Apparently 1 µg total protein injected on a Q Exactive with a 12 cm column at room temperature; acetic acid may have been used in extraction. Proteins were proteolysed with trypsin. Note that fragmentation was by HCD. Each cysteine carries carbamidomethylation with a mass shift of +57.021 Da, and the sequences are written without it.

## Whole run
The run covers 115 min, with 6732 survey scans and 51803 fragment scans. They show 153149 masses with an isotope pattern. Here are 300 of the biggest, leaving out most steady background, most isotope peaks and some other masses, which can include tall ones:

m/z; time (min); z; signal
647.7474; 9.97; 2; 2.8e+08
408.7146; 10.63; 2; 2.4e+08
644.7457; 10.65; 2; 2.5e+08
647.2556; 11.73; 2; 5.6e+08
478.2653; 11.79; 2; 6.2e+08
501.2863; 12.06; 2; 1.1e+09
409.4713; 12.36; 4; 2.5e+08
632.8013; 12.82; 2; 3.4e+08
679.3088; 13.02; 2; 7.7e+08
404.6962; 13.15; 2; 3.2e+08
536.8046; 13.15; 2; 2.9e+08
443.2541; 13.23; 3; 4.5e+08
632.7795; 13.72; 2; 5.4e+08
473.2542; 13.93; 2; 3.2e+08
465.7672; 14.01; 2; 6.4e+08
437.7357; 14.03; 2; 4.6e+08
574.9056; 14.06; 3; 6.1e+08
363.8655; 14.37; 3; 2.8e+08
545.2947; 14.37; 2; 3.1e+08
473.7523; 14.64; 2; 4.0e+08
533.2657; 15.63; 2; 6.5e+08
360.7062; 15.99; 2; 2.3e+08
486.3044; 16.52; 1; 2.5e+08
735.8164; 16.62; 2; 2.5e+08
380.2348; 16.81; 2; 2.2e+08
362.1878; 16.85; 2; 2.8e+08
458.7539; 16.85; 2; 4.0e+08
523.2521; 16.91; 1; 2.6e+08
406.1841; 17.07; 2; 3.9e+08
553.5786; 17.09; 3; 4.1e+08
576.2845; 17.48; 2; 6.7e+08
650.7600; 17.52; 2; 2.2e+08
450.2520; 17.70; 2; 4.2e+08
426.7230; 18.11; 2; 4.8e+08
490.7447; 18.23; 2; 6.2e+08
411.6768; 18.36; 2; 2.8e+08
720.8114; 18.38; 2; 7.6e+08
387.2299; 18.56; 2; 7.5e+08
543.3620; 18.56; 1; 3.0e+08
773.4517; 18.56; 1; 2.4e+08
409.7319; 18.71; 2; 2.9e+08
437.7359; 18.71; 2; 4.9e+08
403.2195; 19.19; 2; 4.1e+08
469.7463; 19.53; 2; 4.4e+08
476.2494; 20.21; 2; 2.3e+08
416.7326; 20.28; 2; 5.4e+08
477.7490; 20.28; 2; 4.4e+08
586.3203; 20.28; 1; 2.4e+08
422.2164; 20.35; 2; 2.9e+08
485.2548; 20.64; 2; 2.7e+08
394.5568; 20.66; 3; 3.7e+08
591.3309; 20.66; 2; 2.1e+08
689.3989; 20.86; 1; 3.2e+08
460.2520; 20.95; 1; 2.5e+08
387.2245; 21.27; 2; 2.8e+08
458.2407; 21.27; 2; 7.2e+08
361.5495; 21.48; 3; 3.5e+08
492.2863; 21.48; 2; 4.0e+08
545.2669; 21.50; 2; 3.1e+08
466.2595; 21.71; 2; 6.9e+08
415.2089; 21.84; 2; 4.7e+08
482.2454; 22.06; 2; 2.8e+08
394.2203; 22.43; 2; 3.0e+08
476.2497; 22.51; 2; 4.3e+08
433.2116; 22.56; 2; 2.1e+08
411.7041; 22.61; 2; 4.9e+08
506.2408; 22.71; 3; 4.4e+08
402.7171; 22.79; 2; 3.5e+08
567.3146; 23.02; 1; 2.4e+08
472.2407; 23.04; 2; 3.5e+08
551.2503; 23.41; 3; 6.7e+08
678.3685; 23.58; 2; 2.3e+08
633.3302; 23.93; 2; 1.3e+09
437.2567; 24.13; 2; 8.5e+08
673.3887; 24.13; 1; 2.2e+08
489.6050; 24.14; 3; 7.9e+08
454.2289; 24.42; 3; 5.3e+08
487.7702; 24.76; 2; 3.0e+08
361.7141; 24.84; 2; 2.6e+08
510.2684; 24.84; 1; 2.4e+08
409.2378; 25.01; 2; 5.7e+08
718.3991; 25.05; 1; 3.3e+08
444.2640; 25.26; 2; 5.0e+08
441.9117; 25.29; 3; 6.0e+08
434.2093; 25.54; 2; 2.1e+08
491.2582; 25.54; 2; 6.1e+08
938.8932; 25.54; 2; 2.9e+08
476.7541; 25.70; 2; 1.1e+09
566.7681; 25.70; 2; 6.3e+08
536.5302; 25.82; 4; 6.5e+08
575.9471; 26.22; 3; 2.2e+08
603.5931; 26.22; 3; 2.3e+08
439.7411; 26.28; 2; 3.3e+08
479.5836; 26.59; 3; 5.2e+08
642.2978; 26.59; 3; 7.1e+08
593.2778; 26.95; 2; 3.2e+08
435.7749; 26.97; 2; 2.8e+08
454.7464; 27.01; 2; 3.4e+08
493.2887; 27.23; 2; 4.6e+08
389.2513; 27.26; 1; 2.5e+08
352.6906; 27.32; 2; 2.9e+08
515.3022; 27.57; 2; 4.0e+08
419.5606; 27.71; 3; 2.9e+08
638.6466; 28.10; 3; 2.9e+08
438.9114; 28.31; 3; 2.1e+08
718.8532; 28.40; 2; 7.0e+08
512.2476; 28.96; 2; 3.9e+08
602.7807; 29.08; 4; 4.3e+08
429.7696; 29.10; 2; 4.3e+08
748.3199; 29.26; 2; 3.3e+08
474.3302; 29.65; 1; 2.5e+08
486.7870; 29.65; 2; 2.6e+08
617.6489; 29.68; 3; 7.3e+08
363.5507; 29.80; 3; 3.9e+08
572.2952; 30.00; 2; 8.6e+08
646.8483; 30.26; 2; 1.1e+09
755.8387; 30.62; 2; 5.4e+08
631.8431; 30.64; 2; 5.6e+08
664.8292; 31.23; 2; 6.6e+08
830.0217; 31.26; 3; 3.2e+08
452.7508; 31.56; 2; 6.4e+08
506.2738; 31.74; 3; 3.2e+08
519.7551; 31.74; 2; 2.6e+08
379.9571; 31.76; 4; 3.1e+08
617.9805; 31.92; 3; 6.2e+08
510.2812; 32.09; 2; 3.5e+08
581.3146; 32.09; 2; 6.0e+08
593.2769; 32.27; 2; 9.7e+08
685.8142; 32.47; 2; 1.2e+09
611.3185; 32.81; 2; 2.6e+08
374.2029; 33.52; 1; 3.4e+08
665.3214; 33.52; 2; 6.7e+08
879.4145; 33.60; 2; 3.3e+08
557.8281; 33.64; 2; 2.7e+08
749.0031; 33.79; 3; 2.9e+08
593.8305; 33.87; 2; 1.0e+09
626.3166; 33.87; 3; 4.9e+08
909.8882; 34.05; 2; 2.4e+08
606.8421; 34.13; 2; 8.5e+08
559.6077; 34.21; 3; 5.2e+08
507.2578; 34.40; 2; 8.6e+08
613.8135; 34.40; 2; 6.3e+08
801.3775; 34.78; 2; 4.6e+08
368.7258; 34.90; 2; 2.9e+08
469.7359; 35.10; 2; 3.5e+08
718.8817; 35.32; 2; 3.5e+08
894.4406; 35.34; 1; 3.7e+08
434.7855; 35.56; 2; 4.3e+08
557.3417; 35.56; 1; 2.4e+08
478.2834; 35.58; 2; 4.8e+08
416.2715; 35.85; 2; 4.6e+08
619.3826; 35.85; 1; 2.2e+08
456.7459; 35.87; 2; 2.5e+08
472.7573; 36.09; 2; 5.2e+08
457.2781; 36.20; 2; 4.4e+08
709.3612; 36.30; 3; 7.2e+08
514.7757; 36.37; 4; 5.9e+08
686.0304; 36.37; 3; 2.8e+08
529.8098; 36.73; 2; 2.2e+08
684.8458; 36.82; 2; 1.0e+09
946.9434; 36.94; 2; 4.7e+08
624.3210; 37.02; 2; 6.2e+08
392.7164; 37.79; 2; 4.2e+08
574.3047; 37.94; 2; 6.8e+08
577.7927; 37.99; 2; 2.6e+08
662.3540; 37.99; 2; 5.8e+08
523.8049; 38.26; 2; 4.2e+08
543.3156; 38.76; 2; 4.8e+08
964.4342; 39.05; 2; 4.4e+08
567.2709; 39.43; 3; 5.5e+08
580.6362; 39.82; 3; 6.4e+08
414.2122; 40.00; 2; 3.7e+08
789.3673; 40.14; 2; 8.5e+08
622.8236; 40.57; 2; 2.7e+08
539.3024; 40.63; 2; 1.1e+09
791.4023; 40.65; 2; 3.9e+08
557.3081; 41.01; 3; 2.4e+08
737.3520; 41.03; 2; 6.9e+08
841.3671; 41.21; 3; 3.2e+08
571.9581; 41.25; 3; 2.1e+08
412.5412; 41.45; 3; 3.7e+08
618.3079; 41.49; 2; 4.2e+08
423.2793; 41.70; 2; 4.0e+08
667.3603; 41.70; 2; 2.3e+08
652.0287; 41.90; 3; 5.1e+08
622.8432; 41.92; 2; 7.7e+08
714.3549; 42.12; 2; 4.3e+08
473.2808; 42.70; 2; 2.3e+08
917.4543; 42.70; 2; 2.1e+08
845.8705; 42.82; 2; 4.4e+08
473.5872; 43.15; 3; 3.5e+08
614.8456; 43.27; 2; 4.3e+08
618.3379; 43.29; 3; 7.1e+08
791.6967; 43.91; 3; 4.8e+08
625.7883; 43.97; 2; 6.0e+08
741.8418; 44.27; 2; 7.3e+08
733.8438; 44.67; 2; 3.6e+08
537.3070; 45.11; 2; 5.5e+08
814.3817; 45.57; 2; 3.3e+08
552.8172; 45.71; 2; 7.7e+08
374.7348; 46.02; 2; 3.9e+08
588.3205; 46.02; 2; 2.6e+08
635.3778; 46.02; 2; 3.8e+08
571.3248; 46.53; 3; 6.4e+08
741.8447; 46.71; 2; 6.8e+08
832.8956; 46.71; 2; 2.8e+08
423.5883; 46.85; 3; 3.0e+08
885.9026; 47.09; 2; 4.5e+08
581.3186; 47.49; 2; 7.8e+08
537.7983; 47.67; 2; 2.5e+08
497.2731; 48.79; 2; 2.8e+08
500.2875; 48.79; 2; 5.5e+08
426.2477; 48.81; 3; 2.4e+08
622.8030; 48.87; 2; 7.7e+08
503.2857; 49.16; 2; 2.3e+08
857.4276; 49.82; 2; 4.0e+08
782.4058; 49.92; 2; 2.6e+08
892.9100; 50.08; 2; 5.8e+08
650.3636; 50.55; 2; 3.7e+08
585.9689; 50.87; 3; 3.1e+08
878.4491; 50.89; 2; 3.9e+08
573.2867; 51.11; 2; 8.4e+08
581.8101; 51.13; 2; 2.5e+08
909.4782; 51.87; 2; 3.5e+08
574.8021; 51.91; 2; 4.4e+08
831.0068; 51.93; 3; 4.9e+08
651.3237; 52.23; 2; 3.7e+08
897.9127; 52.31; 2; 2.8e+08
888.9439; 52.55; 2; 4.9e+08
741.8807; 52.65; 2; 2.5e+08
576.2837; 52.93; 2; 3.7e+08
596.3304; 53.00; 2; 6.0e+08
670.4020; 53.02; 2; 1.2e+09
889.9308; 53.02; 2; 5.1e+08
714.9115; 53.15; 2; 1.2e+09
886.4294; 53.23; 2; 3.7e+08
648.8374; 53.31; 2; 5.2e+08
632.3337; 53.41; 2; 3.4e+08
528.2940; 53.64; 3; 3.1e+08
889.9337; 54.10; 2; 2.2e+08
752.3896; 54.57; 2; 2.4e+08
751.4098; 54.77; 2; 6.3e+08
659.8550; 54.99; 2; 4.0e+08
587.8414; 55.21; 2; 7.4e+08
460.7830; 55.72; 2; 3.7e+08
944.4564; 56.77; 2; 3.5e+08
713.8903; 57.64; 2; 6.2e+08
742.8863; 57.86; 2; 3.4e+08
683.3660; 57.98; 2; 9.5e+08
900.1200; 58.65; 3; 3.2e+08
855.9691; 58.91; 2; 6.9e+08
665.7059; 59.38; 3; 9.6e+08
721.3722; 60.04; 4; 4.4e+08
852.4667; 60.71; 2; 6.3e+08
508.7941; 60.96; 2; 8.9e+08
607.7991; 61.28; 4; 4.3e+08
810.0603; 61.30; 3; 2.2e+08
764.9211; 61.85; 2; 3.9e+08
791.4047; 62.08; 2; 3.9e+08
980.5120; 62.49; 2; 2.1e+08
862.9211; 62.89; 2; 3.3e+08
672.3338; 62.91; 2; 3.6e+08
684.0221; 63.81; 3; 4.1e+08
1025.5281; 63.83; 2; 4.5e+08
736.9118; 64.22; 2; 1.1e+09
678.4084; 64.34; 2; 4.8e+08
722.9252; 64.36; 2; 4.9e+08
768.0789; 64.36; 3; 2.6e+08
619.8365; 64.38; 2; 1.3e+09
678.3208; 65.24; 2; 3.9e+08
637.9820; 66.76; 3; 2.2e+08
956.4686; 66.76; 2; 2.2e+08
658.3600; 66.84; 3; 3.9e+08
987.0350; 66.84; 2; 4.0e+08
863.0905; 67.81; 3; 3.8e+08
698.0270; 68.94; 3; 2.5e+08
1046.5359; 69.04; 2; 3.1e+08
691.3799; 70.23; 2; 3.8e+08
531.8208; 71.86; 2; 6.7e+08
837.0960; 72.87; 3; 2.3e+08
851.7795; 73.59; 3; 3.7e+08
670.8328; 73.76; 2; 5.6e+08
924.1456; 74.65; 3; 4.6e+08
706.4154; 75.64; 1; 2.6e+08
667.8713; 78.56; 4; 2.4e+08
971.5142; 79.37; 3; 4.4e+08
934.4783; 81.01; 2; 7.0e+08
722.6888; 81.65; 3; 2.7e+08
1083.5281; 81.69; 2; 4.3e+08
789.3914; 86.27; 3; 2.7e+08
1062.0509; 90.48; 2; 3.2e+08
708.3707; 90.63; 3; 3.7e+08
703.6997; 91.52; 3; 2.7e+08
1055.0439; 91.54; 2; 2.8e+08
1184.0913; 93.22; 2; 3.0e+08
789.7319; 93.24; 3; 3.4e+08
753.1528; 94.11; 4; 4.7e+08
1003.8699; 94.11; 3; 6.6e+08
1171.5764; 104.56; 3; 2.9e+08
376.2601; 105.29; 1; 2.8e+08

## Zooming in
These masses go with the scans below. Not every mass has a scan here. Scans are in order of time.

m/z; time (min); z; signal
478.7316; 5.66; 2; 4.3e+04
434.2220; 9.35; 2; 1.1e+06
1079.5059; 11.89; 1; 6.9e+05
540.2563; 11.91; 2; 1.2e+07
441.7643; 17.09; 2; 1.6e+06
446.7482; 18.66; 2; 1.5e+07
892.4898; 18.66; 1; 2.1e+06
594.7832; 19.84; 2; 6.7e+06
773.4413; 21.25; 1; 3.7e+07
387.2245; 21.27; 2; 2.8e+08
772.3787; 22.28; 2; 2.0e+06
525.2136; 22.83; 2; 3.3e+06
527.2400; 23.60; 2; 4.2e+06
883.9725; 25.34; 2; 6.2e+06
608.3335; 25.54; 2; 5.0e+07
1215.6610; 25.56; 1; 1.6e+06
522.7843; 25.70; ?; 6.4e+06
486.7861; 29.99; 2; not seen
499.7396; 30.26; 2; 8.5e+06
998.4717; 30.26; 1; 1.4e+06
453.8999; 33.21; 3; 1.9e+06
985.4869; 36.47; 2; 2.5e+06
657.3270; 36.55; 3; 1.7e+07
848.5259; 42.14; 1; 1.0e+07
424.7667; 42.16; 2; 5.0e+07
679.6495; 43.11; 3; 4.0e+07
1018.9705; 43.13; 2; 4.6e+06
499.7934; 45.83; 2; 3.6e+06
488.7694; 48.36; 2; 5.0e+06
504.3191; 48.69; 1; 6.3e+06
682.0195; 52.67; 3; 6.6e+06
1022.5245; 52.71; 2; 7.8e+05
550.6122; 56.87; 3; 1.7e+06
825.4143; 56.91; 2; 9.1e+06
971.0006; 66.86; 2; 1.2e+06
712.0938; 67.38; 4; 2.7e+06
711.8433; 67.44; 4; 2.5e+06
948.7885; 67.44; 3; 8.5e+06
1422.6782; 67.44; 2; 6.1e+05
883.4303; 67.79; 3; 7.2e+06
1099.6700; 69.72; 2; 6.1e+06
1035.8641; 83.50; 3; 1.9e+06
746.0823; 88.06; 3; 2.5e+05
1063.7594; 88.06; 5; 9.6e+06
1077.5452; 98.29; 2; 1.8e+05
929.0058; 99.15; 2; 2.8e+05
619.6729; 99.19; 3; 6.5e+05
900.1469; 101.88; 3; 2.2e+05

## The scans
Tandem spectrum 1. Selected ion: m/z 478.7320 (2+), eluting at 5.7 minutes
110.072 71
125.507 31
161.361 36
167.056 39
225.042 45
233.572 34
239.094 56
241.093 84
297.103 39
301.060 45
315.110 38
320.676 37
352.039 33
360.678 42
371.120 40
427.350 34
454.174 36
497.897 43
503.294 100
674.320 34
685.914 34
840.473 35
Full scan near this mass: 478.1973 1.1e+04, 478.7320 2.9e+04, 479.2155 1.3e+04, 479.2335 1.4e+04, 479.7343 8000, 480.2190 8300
Hits:
1. SDNHGTVAR	90%
Annotated peaks:
503.294: y(5)
320.676: y(6)²⁺
454.174: b(4)
110.072: imm H

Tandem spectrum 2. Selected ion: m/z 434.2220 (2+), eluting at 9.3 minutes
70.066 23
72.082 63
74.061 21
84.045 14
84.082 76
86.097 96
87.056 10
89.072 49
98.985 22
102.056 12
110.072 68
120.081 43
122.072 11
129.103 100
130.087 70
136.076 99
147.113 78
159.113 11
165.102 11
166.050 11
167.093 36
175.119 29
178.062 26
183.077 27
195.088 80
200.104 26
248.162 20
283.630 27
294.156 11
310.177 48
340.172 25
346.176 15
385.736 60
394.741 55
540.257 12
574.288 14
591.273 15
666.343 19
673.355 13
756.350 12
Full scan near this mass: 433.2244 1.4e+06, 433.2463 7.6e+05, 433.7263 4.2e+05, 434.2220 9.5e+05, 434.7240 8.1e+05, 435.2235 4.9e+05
Hits:
1. GHVTYYK	99%
Annotated peaks:
147.113: y(1)
310.177: y(2)
574.288: y(4)
673.355: y(5)
195.088: b(2)
294.156: b(3)
129.103: y(1)-H2O
130.087: y(1)-NH3
540.257: b(5)-H2O
167.093: a(2)
72.082: imm V
74.061: imm T
84.082: imm K-NH3
110.072: imm H
136.076: imm Y

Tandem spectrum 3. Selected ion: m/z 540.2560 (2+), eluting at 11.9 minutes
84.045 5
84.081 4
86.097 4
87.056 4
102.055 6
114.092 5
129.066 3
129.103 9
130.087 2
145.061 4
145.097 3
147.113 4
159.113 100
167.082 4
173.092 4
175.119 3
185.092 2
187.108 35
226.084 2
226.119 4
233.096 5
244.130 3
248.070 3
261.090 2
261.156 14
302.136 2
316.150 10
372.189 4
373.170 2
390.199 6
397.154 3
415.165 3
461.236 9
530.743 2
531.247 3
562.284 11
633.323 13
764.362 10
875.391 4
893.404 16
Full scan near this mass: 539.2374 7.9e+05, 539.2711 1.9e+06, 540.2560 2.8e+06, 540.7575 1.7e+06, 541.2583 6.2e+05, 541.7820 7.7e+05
Hits:
1. SVEMATAENK	99%
Annotated peaks:
147.113: y(1)
261.156: y(2)
390.199: y(3)
461.236: y(4)
562.284: y(5)
633.323: y(6)
764.362: y(7)
893.404: y(8)
187.108: b(2)
316.150: b(3)
129.103: y(1)-H2O
130.087: y(1)-NH3
244.130: y(2)-NH3
372.189: y(3)-H2O
373.170: y(3)-NH3
875.391: y(8)-H2O
159.113: a(2)
531.247: precursor-H2O²⁺
145.097: AT-CO internal
173.092: AT internal
233.096: EM-CO internal
261.090: EM internal
302.136: TAE internal
84.045: imm E-H2O
84.081: imm K-NH3
87.056: imm N
102.055: imm E

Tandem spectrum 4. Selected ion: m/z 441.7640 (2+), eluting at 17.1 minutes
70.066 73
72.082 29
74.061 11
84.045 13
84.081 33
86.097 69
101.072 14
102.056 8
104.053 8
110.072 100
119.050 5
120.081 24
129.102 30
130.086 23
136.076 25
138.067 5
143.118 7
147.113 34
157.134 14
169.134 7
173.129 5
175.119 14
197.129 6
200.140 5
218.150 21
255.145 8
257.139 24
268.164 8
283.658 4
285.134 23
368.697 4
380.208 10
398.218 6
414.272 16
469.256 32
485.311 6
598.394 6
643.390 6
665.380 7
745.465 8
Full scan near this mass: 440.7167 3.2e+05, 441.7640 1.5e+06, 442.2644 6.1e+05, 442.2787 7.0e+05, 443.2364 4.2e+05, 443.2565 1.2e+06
Hits:
1. HFLAPVAK	99%
Annotated peaks:
147.113: y(1)
218.150: y(2)
414.272: y(4)
485.311: y(5)
598.394: y(6)
745.465: y(7)
285.134: b(2)
398.218: b(3)
469.256: b(4)
283.658: b(5)²⁺
665.380: b(6)
129.102: y(1)-H2O
130.086: y(1)-NH3
200.140: y(2)-H2O
380.208: b(3)-H2O
257.139: a(2)
169.134: PV-CO internal
197.129: PV internal
268.164: APV internal
70.066: imm P
72.082: imm V
84.081: imm K-NH3
86.097: imm L/I
110.072: imm H
120.081: imm F

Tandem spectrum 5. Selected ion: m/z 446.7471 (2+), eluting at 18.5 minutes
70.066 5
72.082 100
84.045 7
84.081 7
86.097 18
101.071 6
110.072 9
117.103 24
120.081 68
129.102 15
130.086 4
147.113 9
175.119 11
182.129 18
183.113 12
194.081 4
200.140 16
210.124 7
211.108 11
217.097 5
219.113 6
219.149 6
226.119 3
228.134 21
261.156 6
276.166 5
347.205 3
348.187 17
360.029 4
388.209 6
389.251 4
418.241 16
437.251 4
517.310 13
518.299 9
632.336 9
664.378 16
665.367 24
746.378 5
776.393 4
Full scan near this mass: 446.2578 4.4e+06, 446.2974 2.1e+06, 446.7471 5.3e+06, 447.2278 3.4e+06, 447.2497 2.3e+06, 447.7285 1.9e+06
Hits:
1. VQFAVSNK	99%
Annotated peaks:
147.113: y(1)
261.156: y(2)
348.187: y(3)
518.299: y(5)
665.367: y(6)
228.134: b(2)
632.336: b(6)
746.378: b(7)
129.102: y(1)-H2O
130.086: y(1)-NH3
776.393: y(7)-NH3
388.209: y(7)-H2O²⁺
210.124: b(2)-H2O
211.108: b(2)-NH3
200.140: a(2)
347.205: a(3)
219.113: FA internal
72.082: imm V
84.045: imm Q-NH3
84.081: imm K-NH3
101.071: imm Q
120.081: imm F

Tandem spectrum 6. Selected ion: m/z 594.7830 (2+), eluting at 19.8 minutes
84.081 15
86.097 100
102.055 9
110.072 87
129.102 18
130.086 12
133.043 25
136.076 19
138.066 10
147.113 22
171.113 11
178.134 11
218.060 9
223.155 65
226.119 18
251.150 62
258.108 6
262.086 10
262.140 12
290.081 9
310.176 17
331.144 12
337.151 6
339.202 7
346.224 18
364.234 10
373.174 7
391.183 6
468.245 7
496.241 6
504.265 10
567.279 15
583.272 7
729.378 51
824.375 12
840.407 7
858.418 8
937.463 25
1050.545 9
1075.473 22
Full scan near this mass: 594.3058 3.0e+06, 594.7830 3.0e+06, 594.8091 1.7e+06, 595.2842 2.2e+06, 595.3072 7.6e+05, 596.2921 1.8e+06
Hits:
1. IGCEPQIEDK	99%
Annotated peaks:
147.113: y(1)
262.140: y(2)
391.183: y(3)
504.265: y(4)
729.378: y(6)
858.418: y(7)
1075.473: y(9)
171.113: b(2)
331.144: b(3)
129.102: y(1)-H2O
130.086: y(1)-NH3
373.174: y(3)-H2O
840.407: y(7)-H2O
339.202: PQI internal
468.245: EPQI internal
583.272: PQIED internal
84.081: imm K-NH3
86.097: imm L/I
102.055: imm E
133.043: imm C(cam)
Probable co-eluting peptide: HLIAADAGEYK [z=2] - b(2) 251.150, y(2) 310.176, b(3) 364.234, y(4) 496.241, y(5) 567.279, y(8) 824.375, y(9) 937.463, y(10) 1050.545

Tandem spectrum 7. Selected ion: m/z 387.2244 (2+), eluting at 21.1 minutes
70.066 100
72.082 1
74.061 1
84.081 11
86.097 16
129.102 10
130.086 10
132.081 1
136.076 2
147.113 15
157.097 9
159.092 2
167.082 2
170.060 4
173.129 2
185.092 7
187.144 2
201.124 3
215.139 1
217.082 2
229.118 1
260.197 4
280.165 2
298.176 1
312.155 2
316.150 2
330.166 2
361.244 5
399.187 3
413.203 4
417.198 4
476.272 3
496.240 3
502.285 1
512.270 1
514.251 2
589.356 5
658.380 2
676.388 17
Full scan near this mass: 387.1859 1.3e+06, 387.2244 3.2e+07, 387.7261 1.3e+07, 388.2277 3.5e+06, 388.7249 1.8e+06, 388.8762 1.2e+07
Hits:
1. PSLDTLK	99%
Annotated peaks:
147.113: y(1)
260.197: y(2)
361.244: y(3)
476.272: y(4)
589.356: y(5)
676.388: y(6)
185.092: b(2)
298.176: b(3)
413.203: b(4)
514.251: b(5)
129.102: y(1)-H2O
130.086: y(1)-NH3
658.380: y(6)-H2O
167.082: b(2)-H2O
280.165: b(3)-H2O
496.240: b(5)-H2O
157.097: a(2)
173.129: SL-CO internal
187.144: TL-CO internal
201.124: SL internal
215.139: TL internal
217.082: DT internal
229.118: LD internal
312.155: LDT-H2O internal
316.150: SLD internal
330.166: LDT internal
417.198: SLDT internal
70.066: imm P
74.061: imm T
84.081: imm K-NH3
86.097: imm L/I

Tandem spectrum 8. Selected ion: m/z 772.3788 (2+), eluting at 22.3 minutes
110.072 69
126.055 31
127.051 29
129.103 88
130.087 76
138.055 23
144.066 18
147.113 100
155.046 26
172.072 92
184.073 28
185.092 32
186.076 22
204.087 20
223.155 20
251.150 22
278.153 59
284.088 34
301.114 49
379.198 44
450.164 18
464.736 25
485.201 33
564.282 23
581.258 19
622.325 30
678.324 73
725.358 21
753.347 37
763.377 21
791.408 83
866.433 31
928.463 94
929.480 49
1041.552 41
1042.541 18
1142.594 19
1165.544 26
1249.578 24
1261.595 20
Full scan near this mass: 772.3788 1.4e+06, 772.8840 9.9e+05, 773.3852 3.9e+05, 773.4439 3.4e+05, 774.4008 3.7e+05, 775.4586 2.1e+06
Hits:
1. GNETTLHINNATMK	99%
Annotated peaks:
147.113: y(1)
278.153: y(2)
379.198: y(3)
564.282: y(5)
678.324: y(6)
791.408: y(7)
928.463: y(8)
464.736: y(8)²⁺
1041.552: y(9)
1142.594: y(10)
622.325: y(11)²⁺
172.072: b(2)
301.114: b(3)
753.347: b(7)
866.433: b(8)
1165.544: b(11)
129.103: y(1)-H2O
130.087: y(1)-NH3
155.046: b(2)-NH3
284.088: b(3)-NH3
485.201: b(5)-H2O
1249.578: b(12)-NH3
725.358: a(7)
763.377: precursor-H2O²⁺
223.155: LH-CO internal
251.150: LH internal
110.072: imm H

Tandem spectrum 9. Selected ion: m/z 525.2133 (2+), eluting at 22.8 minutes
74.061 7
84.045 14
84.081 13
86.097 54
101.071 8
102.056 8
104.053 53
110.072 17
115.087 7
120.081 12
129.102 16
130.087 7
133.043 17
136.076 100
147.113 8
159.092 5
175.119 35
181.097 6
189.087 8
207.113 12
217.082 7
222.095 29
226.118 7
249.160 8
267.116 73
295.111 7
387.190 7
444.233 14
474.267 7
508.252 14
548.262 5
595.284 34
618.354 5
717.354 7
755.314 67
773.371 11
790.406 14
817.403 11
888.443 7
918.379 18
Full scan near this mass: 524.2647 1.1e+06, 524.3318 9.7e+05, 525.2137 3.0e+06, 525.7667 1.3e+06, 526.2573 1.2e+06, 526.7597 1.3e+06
Hits:
1. MYCSGFER	99%
Annotated peaks:
175.119: y(1)
508.252: y(4)
595.284: y(5)
755.314: y(6)
918.379: y(7)
295.111: b(2)
267.116: a(2)
84.045: imm E-H2O
102.056: imm E
104.053: imm M
120.081: imm F
133.043: imm C(cam)
136.076: imm Y

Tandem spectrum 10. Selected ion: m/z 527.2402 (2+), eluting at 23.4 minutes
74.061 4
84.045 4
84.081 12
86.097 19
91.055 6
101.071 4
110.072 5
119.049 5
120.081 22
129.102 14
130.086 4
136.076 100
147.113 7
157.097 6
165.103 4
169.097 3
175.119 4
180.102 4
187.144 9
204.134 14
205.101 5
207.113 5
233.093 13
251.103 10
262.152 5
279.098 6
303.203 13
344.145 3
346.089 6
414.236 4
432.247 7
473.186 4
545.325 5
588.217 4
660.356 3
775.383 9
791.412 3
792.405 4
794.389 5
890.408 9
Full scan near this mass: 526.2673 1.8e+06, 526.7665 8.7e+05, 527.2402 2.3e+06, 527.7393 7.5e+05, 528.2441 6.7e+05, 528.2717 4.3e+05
Hits:
1. YDDDIEVGK	99%
Annotated peaks:
147.113: y(1)
204.134: y(2)
303.203: y(3)
432.247: y(4)
545.325: y(5)
660.356: y(6)
775.383: y(7)
890.408: y(8)
279.098: b(2)
129.102: y(1)-H2O
130.086: y(1)-NH3
414.236: y(4)-H2O
251.103: a(2)
157.097: VG internal
344.145: DDI internal
346.089: DDD internal
473.186: DDIE internal
84.045: imm E-H2O
84.081: imm K-NH3
86.097: imm L/I
136.076: imm Y

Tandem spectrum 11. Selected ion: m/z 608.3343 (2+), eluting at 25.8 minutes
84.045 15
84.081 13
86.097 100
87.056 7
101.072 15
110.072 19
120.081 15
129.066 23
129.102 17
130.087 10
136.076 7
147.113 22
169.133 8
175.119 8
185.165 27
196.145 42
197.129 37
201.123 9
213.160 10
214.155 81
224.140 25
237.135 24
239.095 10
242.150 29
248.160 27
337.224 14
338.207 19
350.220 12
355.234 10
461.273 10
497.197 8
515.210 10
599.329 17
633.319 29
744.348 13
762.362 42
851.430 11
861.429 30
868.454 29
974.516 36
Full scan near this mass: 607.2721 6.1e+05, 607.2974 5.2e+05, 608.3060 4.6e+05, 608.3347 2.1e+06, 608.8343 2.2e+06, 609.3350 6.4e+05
Hits:
1. QILVEGDNVTK	99%
Annotated peaks:
147.113: y(1)
248.160: y(2)
461.273: y(4)
633.319: y(6)
762.362: y(7)
861.429: y(8)
974.516: y(9)
242.150: b(2)
355.234: b(3)
129.102: y(1)-H2O
130.087: y(1)-NH3
744.348: y(7)-H2O
224.140: b(2)-H2O
337.224: b(3)-H2O
338.207: b(3)-NH3
851.430: b(8)-H2O
101.072: a(1)
214.155: a(2)
599.329: precursor-H2O²⁺
185.165: LV-CO internal
201.123: VT internal
213.160: LV internal
84.045: imm E-H2O
84.081: imm K-NH3
86.097: imm L/I
87.056: imm N

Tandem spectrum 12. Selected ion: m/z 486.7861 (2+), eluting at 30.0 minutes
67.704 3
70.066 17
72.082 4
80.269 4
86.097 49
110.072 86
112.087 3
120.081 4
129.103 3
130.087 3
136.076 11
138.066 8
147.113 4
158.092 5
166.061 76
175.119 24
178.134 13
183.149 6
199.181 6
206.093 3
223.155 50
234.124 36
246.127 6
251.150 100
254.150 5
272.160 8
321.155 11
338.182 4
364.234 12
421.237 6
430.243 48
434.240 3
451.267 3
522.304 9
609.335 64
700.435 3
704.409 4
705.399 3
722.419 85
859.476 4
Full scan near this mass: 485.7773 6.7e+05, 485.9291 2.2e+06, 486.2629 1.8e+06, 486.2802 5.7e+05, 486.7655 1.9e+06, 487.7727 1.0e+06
Hits:
1. IHLSALYR	99%
Annotated peaks:
175.119: y(1)
338.182: y(2)
609.335: y(5)
722.419: y(6)
859.476: y(7)
430.243: y(7)²⁺
251.150: b(2)
364.234: b(3)
451.267: b(4)
522.304: b(5)
158.092: y(1)-NH3
321.155: y(2)-NH3
434.240: y(3)-NH3
704.409: y(6)-H2O
705.399: y(6)-NH3
421.237: y(7)-H2O²⁺
223.155: a(2)
254.150: LSA-H2O internal
272.160: LSA internal
86.097: imm L/I
110.072: imm H
112.087: imm R-NH3
136.076: imm Y

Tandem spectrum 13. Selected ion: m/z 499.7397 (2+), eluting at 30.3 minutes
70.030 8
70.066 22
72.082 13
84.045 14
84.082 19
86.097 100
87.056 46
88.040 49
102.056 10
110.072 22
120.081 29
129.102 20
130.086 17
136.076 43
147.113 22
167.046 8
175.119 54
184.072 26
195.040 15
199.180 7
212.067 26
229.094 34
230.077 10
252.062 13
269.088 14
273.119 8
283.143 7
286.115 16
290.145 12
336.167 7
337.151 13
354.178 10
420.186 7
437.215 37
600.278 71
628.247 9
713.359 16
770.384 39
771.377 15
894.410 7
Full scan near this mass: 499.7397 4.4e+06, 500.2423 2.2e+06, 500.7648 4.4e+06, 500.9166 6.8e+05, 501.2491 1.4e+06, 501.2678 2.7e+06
Hits:
1. NNGLYFDR	99%
Annotated peaks:
175.119: y(1)
290.145: y(2)
437.215: y(3)
600.278: y(4)
713.359: y(5)
770.384: y(6)
229.094: b(2)
286.115: b(3)
273.119: y(2)-NH3
420.186: y(3)-NH3
212.067: b(2)-NH3
269.088: b(3)-NH3
87.056: a(1)
86.097: imm L/I
88.040: imm D
120.081: imm F
136.076: imm Y

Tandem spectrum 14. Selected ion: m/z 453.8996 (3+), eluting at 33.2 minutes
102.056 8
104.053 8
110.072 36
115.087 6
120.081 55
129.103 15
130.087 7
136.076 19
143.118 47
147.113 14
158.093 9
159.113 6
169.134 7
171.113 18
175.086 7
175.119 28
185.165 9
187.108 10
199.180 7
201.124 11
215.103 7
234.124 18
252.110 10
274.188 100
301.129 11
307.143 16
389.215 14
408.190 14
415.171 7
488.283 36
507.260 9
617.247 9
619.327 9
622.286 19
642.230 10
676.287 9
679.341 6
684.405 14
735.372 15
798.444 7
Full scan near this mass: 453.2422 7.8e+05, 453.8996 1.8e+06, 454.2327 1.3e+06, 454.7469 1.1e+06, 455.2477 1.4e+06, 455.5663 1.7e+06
Hits:
1. NFYHNPVVDVR	99%
Annotated peaks:
175.119: y(1)
274.188: y(2)
389.215: y(3)
488.283: y(4)
684.405: y(6)
798.444: y(7)
676.287: b(5)
158.093: y(1)-NH3
234.124: a(2)
187.108: VD-CO internal
215.103: VD internal
252.110: HN internal
301.129: YH internal
415.171: YHN internal
110.072: imm H
120.081: imm F
136.076: imm Y

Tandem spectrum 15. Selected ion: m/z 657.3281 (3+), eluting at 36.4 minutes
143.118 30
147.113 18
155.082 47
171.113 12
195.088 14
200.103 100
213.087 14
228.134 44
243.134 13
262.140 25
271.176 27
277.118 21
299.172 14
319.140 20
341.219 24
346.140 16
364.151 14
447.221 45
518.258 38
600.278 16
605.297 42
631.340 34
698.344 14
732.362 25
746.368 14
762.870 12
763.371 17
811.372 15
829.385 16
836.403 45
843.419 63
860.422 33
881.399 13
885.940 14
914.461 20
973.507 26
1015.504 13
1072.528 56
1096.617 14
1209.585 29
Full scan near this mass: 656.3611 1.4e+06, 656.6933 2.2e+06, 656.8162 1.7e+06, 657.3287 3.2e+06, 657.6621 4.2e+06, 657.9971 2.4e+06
Hits:
1. GAAVFESVHGTAPDIAGQDK	99%
Annotated peaks:
147.113: y(1)
262.140: y(2)
447.221: y(4)
518.258: y(5)
631.340: y(6)
746.368: y(7)
843.419: y(8)
914.461: y(9)
1015.504: y(10)
1072.528: y(11)
1209.585: y(12)
605.297: y(12)²⁺
698.344: y(14)²⁺
762.870: y(15)²⁺
836.403: y(16)²⁺
885.940: y(17)²⁺
200.103: b(3)
299.172: b(4)
271.176: a(4)
143.118: AV-CO internal
171.113: AV internal
195.088: HG internal
213.087: PD internal
277.118: FE internal
346.140: FES-H2O internal
364.151: FES internal
763.371: y(15)²⁺ isotope

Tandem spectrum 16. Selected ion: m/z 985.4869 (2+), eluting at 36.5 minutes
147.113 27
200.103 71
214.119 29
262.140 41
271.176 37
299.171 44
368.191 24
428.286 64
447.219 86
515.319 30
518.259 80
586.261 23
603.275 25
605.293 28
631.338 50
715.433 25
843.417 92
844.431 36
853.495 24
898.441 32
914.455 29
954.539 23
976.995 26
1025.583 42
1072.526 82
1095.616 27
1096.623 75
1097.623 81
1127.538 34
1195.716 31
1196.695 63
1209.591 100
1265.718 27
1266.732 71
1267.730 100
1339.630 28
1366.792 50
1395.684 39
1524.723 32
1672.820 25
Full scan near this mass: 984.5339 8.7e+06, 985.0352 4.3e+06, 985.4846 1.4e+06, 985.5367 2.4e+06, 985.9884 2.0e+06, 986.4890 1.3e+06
Same neutral mass as scan 15, in a different charge state and at about the same time. Shared peaks include scan 15's y(4), y(5), y(6), y(8), y(9), y(11), y(12) and y(12)²⁺.
Hits:
1. GAAVFESVHGTAPDIAGQDK	99%
Annotated peaks:
147.113: y(1)
262.140: y(2)
447.219: y(4)
518.259: y(5)
631.338: y(6)
843.417: y(8)
914.455: y(9)
1072.526: y(11)
1209.591: y(12)
605.293: y(12)²⁺
1395.684: y(14)
1524.723: y(15)
200.103: b(3)
299.171: b(4)
898.441: b(9)
1127.538: b(12)
1339.630: b(14)
271.176: a(4)
Probable co-eluting peptide: VNSSSQVAVAATHSLSPALK [z=2] - b(2) 214.119, y(4) 428.286, y(5) 515.319, b(6) 603.275, y(7) 715.433, y(11) 1095.616, y(13) 1265.718

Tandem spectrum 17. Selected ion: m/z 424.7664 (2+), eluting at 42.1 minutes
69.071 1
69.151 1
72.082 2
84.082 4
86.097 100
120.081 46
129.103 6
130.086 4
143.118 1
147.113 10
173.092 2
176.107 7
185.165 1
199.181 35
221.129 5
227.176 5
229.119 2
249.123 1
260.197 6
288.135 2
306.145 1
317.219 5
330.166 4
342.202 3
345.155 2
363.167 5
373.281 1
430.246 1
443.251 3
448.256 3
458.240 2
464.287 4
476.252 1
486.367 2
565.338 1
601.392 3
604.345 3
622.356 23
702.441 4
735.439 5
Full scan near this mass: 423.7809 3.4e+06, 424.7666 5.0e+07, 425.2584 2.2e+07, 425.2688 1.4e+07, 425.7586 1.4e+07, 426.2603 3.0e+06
Hits:
1. LIGTFGLK	99%
Annotated peaks:
147.113: y(1)
260.197: y(2)
317.219: y(3)
464.287: y(4)
565.338: y(5)
622.356: y(6)
735.439: y(7)
227.176: b(2)
129.103: y(1)-H2O
130.086: y(1)-NH3
604.345: y(6)-H2O
199.181: a(2)
221.129: TF-CO internal
249.123: TF internal
288.135: GTF-H2O internal
306.145: GTF internal
363.167: GTFG internal
84.082: imm K-NH3
86.097: imm L/I
120.081: imm F

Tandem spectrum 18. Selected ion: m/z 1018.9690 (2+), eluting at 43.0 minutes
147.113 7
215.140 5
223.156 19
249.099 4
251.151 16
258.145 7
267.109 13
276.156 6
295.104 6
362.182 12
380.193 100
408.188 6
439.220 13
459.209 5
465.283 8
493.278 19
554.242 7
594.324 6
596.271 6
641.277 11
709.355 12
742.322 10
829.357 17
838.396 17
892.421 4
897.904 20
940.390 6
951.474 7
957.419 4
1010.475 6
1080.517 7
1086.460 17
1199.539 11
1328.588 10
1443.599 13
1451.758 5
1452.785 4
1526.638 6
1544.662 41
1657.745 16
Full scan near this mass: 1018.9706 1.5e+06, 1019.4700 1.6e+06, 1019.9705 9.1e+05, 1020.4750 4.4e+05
Hits:
1. IEHITDEIEQSTSDYEK	99%
Annotated peaks:
147.113: y(1)
276.156: y(2)
439.220: y(3)
554.242: y(4)
641.277: y(5)
742.322: y(6)
829.357: y(7)
957.419: y(8)
1086.460: y(9)
1199.539: y(10)
1328.588: y(11)
1443.599: y(12)
1544.662: y(13)
1657.745: y(14)
897.904: y(15)²⁺
380.193: b(3)
493.278: b(4)
594.324: b(5)
709.355: b(6)
838.396: b(7)
951.474: b(8)
1080.517: b(9)
258.145: y(2)-H2O
940.390: y(8)-NH3
1526.638: y(13)-H2O
362.182: b(3)-H2O
215.140: a(2)
465.283: a(4)
223.156: HI-CO internal
249.099: EH-H2O internal
251.151: HI internal
267.109: EH internal
459.209: ITDE internal

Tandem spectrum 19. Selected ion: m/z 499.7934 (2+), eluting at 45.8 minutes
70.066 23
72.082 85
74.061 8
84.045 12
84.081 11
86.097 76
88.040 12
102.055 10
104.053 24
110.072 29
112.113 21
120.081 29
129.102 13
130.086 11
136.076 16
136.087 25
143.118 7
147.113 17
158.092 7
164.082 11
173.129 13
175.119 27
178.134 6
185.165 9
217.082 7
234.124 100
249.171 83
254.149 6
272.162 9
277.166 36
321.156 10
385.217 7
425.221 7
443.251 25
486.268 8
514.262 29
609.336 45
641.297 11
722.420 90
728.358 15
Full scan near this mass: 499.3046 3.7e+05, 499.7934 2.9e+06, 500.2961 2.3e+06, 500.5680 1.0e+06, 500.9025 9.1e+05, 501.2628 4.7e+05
Hits: unidentified

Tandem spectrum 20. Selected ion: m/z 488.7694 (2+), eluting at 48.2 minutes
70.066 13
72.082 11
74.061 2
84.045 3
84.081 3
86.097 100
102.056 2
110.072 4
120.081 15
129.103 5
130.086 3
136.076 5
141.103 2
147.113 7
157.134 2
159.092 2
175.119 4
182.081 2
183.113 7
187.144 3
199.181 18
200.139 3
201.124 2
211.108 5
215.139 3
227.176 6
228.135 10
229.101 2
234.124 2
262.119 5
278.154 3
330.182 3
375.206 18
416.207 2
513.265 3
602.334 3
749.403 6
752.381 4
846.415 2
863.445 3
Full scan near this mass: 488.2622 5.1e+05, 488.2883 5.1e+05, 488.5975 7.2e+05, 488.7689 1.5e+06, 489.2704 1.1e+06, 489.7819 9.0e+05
Hits:
1. LNFLNPMK	99%
Annotated peaks:
147.113: y(1)
278.154: y(2)
749.403: y(6)
863.445: y(7)
228.135: b(2)
375.206: b(3)
602.334: b(5)
129.103: y(1)-H2O
130.086: y(1)-NH3
846.415: y(7)-NH3
211.108: b(2)-NH3
200.139: a(2)
229.101: PM internal
234.124: NF-CO internal
262.119: NF internal
70.066: imm P
84.081: imm K-NH3
86.097: imm L/I
120.081: imm F

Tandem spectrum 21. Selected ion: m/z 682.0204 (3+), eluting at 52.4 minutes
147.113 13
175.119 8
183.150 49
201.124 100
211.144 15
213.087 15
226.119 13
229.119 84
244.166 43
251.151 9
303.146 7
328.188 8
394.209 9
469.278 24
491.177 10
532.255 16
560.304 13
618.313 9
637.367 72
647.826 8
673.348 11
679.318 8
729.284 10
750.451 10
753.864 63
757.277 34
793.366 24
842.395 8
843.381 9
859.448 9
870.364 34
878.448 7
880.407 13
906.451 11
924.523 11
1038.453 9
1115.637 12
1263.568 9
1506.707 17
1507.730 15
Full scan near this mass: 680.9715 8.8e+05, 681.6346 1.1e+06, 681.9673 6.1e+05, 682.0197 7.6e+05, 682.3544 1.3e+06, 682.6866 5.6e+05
Hits:
1. DLVPIPDYDEHIPAPQPK	99%
Annotated peaks:
147.113: y(1)
244.166: y(2)
469.278: y(4)
637.367: y(6)
750.451: y(7)
647.826: y(11)²⁺
753.864: y(13)²⁺
229.119: b(2)
328.188: b(3)
201.124: a(2)
183.150: PI-CO internal
211.144: PI internal
213.087: PD internal
226.119: PQ internal
251.151: HI internal
394.209: PAPQ internal
491.177: PDYD internal
757.277: PDYDEH internal

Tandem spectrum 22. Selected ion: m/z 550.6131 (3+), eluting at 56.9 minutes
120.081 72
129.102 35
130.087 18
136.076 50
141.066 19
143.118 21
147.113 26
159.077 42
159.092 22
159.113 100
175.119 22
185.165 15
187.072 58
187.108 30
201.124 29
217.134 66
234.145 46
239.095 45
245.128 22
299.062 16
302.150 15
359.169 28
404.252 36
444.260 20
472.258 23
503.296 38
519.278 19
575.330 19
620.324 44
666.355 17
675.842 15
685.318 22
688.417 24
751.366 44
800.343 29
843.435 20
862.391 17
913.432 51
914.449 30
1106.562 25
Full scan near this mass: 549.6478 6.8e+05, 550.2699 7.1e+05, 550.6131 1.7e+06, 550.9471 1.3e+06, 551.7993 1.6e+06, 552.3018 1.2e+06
Hits:
1. GEIPFGGIQMTDGISK	99%
Annotated peaks:
147.113: y(1)
234.145: y(2)
404.252: y(4)
519.278: y(5)
620.324: y(6)
751.366: y(7)
1106.562: y(11)
675.842: y(13)²⁺
187.072: b(2)
129.102: y(1)-H2O
130.087: y(1)-NH3
302.150: y(6)-NH3²⁺
862.391: y(8)-NH3
159.077: a(2)
359.169: PFGG internal
472.258: PFGGI internal
120.081: imm F

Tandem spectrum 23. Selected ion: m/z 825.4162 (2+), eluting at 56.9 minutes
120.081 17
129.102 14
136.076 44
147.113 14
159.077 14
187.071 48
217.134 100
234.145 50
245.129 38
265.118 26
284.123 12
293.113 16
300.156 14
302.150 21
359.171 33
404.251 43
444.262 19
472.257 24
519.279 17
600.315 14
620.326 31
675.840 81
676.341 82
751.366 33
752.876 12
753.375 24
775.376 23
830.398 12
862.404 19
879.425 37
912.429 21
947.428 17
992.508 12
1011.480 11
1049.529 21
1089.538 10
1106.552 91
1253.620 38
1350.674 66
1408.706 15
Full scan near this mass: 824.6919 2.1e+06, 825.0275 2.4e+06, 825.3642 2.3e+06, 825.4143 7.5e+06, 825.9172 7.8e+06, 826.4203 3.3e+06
Same neutral mass as scan 22, at another charge and at about the same time. The peaks in common include scan 22's y(1), y(2), y(4), y(5), y(6), y(7), y(11) and y(13)²⁺.
Hits:
1. GEIPFGGIQMTDGISK	99%
Annotated peaks:
147.113: y(1)
234.145: y(2)
404.251: y(4)
519.279: y(5)
620.326: y(6)
751.366: y(7)
879.425: y(8)
992.508: y(9)
1049.529: y(10)
1106.552: y(11)
1253.620: y(12)
1350.674: y(13)
675.840: y(13)²⁺
187.071: b(2)
300.156: b(3)
129.102: y(1)-H2O
862.404: y(8)-NH3
159.077: a(2)
217.134: PF-CO internal
245.129: PF internal
302.150: PFG internal
359.171: PFGG internal
472.257: PFGGI internal
600.315: PFGGIQ internal
120.081: imm F
676.341: y(13)²⁺ isotope

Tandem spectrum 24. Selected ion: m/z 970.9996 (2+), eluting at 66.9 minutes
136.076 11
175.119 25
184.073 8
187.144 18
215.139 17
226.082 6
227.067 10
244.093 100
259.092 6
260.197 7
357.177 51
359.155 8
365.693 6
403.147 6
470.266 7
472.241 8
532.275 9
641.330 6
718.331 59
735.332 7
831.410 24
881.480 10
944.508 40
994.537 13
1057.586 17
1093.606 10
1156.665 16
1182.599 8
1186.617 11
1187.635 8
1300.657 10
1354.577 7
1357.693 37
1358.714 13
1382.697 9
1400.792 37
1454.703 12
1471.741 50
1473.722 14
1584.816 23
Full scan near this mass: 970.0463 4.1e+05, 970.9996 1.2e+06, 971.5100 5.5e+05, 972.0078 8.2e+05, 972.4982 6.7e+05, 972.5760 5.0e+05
Hits:
1. DQLLNGNEILIGEELDR	99%
Annotated peaks:
175.119: y(1)
532.275: y(4)
718.331: y(6)
831.410: y(7)
944.508: y(8)
1057.586: y(9)
1186.617: y(10)
1300.657: y(11)
1357.693: y(12)
1471.741: y(13)
1584.816: y(14)
244.093: b(2)
357.177: b(3)
470.266: b(4)
641.330: b(6)
1454.703: y(13)-NH3
226.082: b(2)-H2O
227.067: b(2)-NH3
259.092: EE internal

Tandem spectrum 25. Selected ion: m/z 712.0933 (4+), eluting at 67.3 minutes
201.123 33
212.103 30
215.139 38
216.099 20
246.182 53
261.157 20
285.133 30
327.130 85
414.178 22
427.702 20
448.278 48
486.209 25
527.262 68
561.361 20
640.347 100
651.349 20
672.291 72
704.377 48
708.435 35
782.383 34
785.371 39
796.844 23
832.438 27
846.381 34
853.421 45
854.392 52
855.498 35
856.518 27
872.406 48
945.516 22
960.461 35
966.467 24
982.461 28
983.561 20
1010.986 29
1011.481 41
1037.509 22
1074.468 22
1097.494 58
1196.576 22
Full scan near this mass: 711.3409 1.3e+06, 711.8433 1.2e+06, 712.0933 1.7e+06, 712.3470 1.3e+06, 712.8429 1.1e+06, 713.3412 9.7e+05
Hits:
1. HYGAGWLSMANAGADTNGSQFFITTVK at M+1	85%
2. HYGAGWLSMANAGADTN[Deamidated]GSQFFITTVK	5%
Annotated peaks (best match):
246.182: y(2)
448.278: y(4)
561.361: y(5)
708.435: y(6)
855.498: y(7)
983.561: y(8)
486.209: b(5)
672.291: b(6)
785.371: b(7)
872.406: b(8)
854.392: b(8)-H2O
427.702: b(8)-H2O²⁺

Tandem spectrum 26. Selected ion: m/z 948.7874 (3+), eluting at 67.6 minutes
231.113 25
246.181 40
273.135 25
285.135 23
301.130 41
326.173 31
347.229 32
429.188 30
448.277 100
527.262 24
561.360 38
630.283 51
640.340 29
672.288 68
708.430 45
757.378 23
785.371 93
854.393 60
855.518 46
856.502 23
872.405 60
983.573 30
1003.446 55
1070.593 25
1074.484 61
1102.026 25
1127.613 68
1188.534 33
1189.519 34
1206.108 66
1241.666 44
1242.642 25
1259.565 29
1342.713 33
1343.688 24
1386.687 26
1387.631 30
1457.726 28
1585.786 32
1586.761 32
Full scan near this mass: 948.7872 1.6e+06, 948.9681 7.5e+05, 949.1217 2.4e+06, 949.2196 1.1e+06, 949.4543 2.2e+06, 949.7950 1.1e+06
Hits:
1. HYGAGWLSMANAGADTNGSQFFITTVK	99%
Annotated peaks:
246.181: y(2)
347.229: y(3)
448.277: y(4)
561.360: y(5)
708.430: y(6)
1070.593: y(9)
1127.613: y(10)
1241.666: y(11)
1342.713: y(12)
1457.726: y(13)
1585.786: y(15)
301.130: b(2)
429.188: b(4)
672.288: b(6)
785.371: b(7)
872.405: b(8)
1003.446: b(9)
1074.484: b(10)
1188.534: b(11)
1259.565: b(12)
630.283: b(12)²⁺
1387.631: b(14)
854.393: b(8)-H2O
273.135: a(2)
757.378: a(7)

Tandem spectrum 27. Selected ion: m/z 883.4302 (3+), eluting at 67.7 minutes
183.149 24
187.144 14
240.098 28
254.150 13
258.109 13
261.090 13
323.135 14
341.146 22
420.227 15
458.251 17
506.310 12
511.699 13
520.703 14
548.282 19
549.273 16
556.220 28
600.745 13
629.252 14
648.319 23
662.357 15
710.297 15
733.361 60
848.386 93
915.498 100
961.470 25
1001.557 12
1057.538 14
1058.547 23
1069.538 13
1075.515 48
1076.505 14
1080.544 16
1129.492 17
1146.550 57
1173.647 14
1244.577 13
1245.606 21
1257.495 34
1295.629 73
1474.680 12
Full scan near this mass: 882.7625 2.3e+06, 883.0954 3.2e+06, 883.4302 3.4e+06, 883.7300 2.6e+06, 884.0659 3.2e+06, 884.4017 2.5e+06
Hits: not identified
Seems to contain ions of: FPSCFACSTAAGFVANIDGQSTNAR [z=3] - y(5) 548.282, b(6) 710.297, y(7) 733.361, y(8) 848.386, y(9) 961.470, y(10) 1075.515, y(11) 1146.550, b(12) 1257.495

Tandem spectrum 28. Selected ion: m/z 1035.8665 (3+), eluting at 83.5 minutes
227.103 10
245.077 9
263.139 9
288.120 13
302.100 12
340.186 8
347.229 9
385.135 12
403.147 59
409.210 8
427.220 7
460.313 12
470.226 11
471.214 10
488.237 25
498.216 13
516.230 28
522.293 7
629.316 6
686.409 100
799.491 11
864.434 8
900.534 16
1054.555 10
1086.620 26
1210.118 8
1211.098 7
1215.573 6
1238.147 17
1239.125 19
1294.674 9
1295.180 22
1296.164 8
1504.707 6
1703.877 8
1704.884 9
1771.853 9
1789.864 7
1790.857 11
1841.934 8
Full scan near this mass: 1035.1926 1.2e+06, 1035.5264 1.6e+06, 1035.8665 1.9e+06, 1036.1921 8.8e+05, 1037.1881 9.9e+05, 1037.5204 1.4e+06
Hits:
1. TGEDIIGGPLFYHNTDTSVWTIPELSLK at M+2	85%
2. something unlisted	15%
Annotated peaks:
347.229: y(3)
460.313: y(4)
686.409: y(6)
799.491: y(7)
900.534: y(8)
1086.620: y(9)
1703.877: y(15)
1294.674: y(23)²⁺
288.120: b(3)
403.147: b(4)
516.230: b(5)
629.316: b(6)
385.135: b(4)-H2O
498.216: b(5)-H2O
488.237: a(5)
227.103: PE internal
245.077: ED internal
302.100: GED internal
340.186: IPE internal
427.220: PELS internal
1295.180: y(23)²⁺ isotope
1704.884: y(15) isotope

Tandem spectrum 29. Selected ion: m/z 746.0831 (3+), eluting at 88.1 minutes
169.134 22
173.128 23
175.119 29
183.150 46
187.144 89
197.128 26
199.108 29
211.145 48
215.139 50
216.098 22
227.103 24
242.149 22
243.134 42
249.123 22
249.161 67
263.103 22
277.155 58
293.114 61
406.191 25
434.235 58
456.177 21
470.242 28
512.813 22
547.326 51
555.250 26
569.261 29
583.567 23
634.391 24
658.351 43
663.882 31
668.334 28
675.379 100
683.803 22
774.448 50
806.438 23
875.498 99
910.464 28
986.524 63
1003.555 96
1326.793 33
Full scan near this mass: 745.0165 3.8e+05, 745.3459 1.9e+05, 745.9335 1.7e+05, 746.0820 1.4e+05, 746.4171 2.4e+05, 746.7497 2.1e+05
Hits:
1. IYEYVLEPLIQTVQLSATR	99%
Annotated peaks:
175.119: y(1)
434.235: y(4)
547.326: y(5)
675.379: y(6)
774.448: y(7)
875.498: y(8)
1003.555: y(9)
1326.793: y(12)
663.882: y(12)²⁺
277.155: b(2)
406.191: b(3)
569.261: b(4)
668.334: b(5)
910.464: b(7)
658.351: y(6)-NH3
986.524: y(9)-NH3
249.161: a(2)
183.150: PL-CO internal
199.108: EP-CO internal
211.145: PL internal
215.139: LE-CO internal
227.103: EP internal
242.149: IQ internal
243.134: LE internal
293.114: YE internal
456.177: YEY internal

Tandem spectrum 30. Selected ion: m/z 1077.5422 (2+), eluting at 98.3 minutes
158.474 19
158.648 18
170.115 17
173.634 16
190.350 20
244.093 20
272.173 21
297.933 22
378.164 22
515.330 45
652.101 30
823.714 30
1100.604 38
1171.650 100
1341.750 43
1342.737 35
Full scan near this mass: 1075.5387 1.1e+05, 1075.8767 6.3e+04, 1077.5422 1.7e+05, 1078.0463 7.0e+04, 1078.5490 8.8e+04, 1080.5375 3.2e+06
Hits:
1. GTSTFDGFGIASAIAQDILNR	60%
2. something unlisted	40%
Annotated peaks:
515.330: y(4)
1100.604: y(10)
1171.650: y(11)
1341.750: y(13)
244.093: QD internal

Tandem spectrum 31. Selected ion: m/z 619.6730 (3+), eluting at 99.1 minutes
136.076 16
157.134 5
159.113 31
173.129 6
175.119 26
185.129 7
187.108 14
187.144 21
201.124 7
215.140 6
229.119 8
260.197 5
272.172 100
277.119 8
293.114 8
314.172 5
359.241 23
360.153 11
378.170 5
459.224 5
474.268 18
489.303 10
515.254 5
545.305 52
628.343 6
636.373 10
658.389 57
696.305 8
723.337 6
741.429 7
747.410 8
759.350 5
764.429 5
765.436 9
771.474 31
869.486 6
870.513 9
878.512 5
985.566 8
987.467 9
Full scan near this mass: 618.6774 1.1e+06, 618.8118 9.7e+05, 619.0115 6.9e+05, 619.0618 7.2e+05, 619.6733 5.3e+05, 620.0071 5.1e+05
Hits:
1. VDQSESILDVLLADALR	99%
Annotated peaks:
175.119: y(1)
359.241: y(3)
474.268: y(4)
545.305: y(5)
658.389: y(6)
771.474: y(7)
985.566: y(9)
759.350: b(7)
987.467: b(9)
187.108: a(2)
157.134: LA-CO internal
173.129: SI-CO internal
185.129: LA internal
201.124: SI internal
229.119: LD internal

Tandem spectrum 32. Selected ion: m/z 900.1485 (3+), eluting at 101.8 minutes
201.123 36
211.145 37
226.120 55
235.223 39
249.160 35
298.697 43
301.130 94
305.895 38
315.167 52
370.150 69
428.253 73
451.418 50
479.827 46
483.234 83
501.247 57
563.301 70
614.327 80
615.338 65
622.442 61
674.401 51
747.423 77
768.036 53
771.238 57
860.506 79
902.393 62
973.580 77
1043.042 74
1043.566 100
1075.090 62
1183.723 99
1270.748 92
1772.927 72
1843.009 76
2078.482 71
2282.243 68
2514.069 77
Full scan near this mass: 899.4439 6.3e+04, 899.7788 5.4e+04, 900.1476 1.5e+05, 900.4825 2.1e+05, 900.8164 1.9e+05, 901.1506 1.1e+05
Hits:
1. WNSLIPQGQCMLSPLIIAILDTSK	90%
Annotated peaks:
563.301: y(5)
747.423: y(7)
860.506: y(8)
973.580: y(9)
1183.723: y(11)
1270.748: y(12)
1043.042: y(19)²⁺
301.130: b(2)
501.247: b(4)
614.327: b(5)
370.150: b(3)-H2O
483.234: b(4)-H2O
201.123: SL internal
211.145: IP internal
315.167: NSL internal

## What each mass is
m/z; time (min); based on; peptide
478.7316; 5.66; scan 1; SDNHGTVAR
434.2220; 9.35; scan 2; GHVTYYK
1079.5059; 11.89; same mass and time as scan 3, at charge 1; SVEMATAENK
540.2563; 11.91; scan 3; SVEMATAENK
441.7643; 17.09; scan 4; HFLAPVAK
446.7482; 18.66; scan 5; VQFAVSNK
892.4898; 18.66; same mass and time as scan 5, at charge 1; VQFAVSNK
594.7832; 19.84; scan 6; IGCEPQIEDK
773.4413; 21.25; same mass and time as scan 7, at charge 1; PSLDTLK
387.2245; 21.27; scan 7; PSLDTLK
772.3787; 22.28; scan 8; GNETTLHINNATMK
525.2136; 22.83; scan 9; MYCSGFER
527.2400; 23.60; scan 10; YDDDIEVGK
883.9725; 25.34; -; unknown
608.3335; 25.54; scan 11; QILVEGDNVTK
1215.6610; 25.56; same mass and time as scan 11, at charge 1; QILVEGDNVTK
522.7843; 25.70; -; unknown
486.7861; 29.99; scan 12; IHLSALYR
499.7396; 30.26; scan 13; NNGLYFDR
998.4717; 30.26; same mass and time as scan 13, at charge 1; NNGLYFDR
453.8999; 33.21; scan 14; NFYHNPVVDVR
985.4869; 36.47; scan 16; GAAVFESVHGTAPDIAGQDK
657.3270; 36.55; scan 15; GAAVFESVHGTAPDIAGQDK
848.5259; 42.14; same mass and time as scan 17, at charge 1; LIGTFGLK
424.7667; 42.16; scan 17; LIGTFGLK
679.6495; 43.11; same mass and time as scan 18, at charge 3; IEHITDEIEQSTSDYEK
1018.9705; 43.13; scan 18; IEHITDEIEQSTSDYEK
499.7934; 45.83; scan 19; unknown
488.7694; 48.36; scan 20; LNFLNPMK
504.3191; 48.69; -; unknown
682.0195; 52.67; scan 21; DLVPIPDYDEHIPAPQPK
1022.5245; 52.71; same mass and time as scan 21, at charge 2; DLVPIPDYDEHIPAPQPK
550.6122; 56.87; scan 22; GEIPFGGIQMTDGISK
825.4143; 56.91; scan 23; GEIPFGGIQMTDGISK
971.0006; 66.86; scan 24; DQLLNGNEILIGEELDR
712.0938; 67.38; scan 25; HYGAGWLSMANAGADTNGSQFFITTVK at M+1
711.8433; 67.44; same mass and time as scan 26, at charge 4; HYGAGWLSMANAGADTNGSQFFITTVK
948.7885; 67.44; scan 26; HYGAGWLSMANAGADTNGSQFFITTVK
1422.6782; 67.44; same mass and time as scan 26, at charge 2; HYGAGWLSMANAGADTNGSQFFITTVK
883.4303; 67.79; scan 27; unknown
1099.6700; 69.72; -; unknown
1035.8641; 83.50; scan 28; TGEDIIGGPLFYHNTDTSVWTIPELSLK at M+2
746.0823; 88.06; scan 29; IYEYVLEPLIQTVQLSATR
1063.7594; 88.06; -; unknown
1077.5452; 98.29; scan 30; GTSTFDGFGIASAIAQDILNR (uncertain)
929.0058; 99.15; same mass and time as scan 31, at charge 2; VDQSESILDVLLADALR
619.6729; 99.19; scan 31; VDQSESILDVLLADALR
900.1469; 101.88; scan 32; WNSLIPQGQCMLSPLIIAILDTSK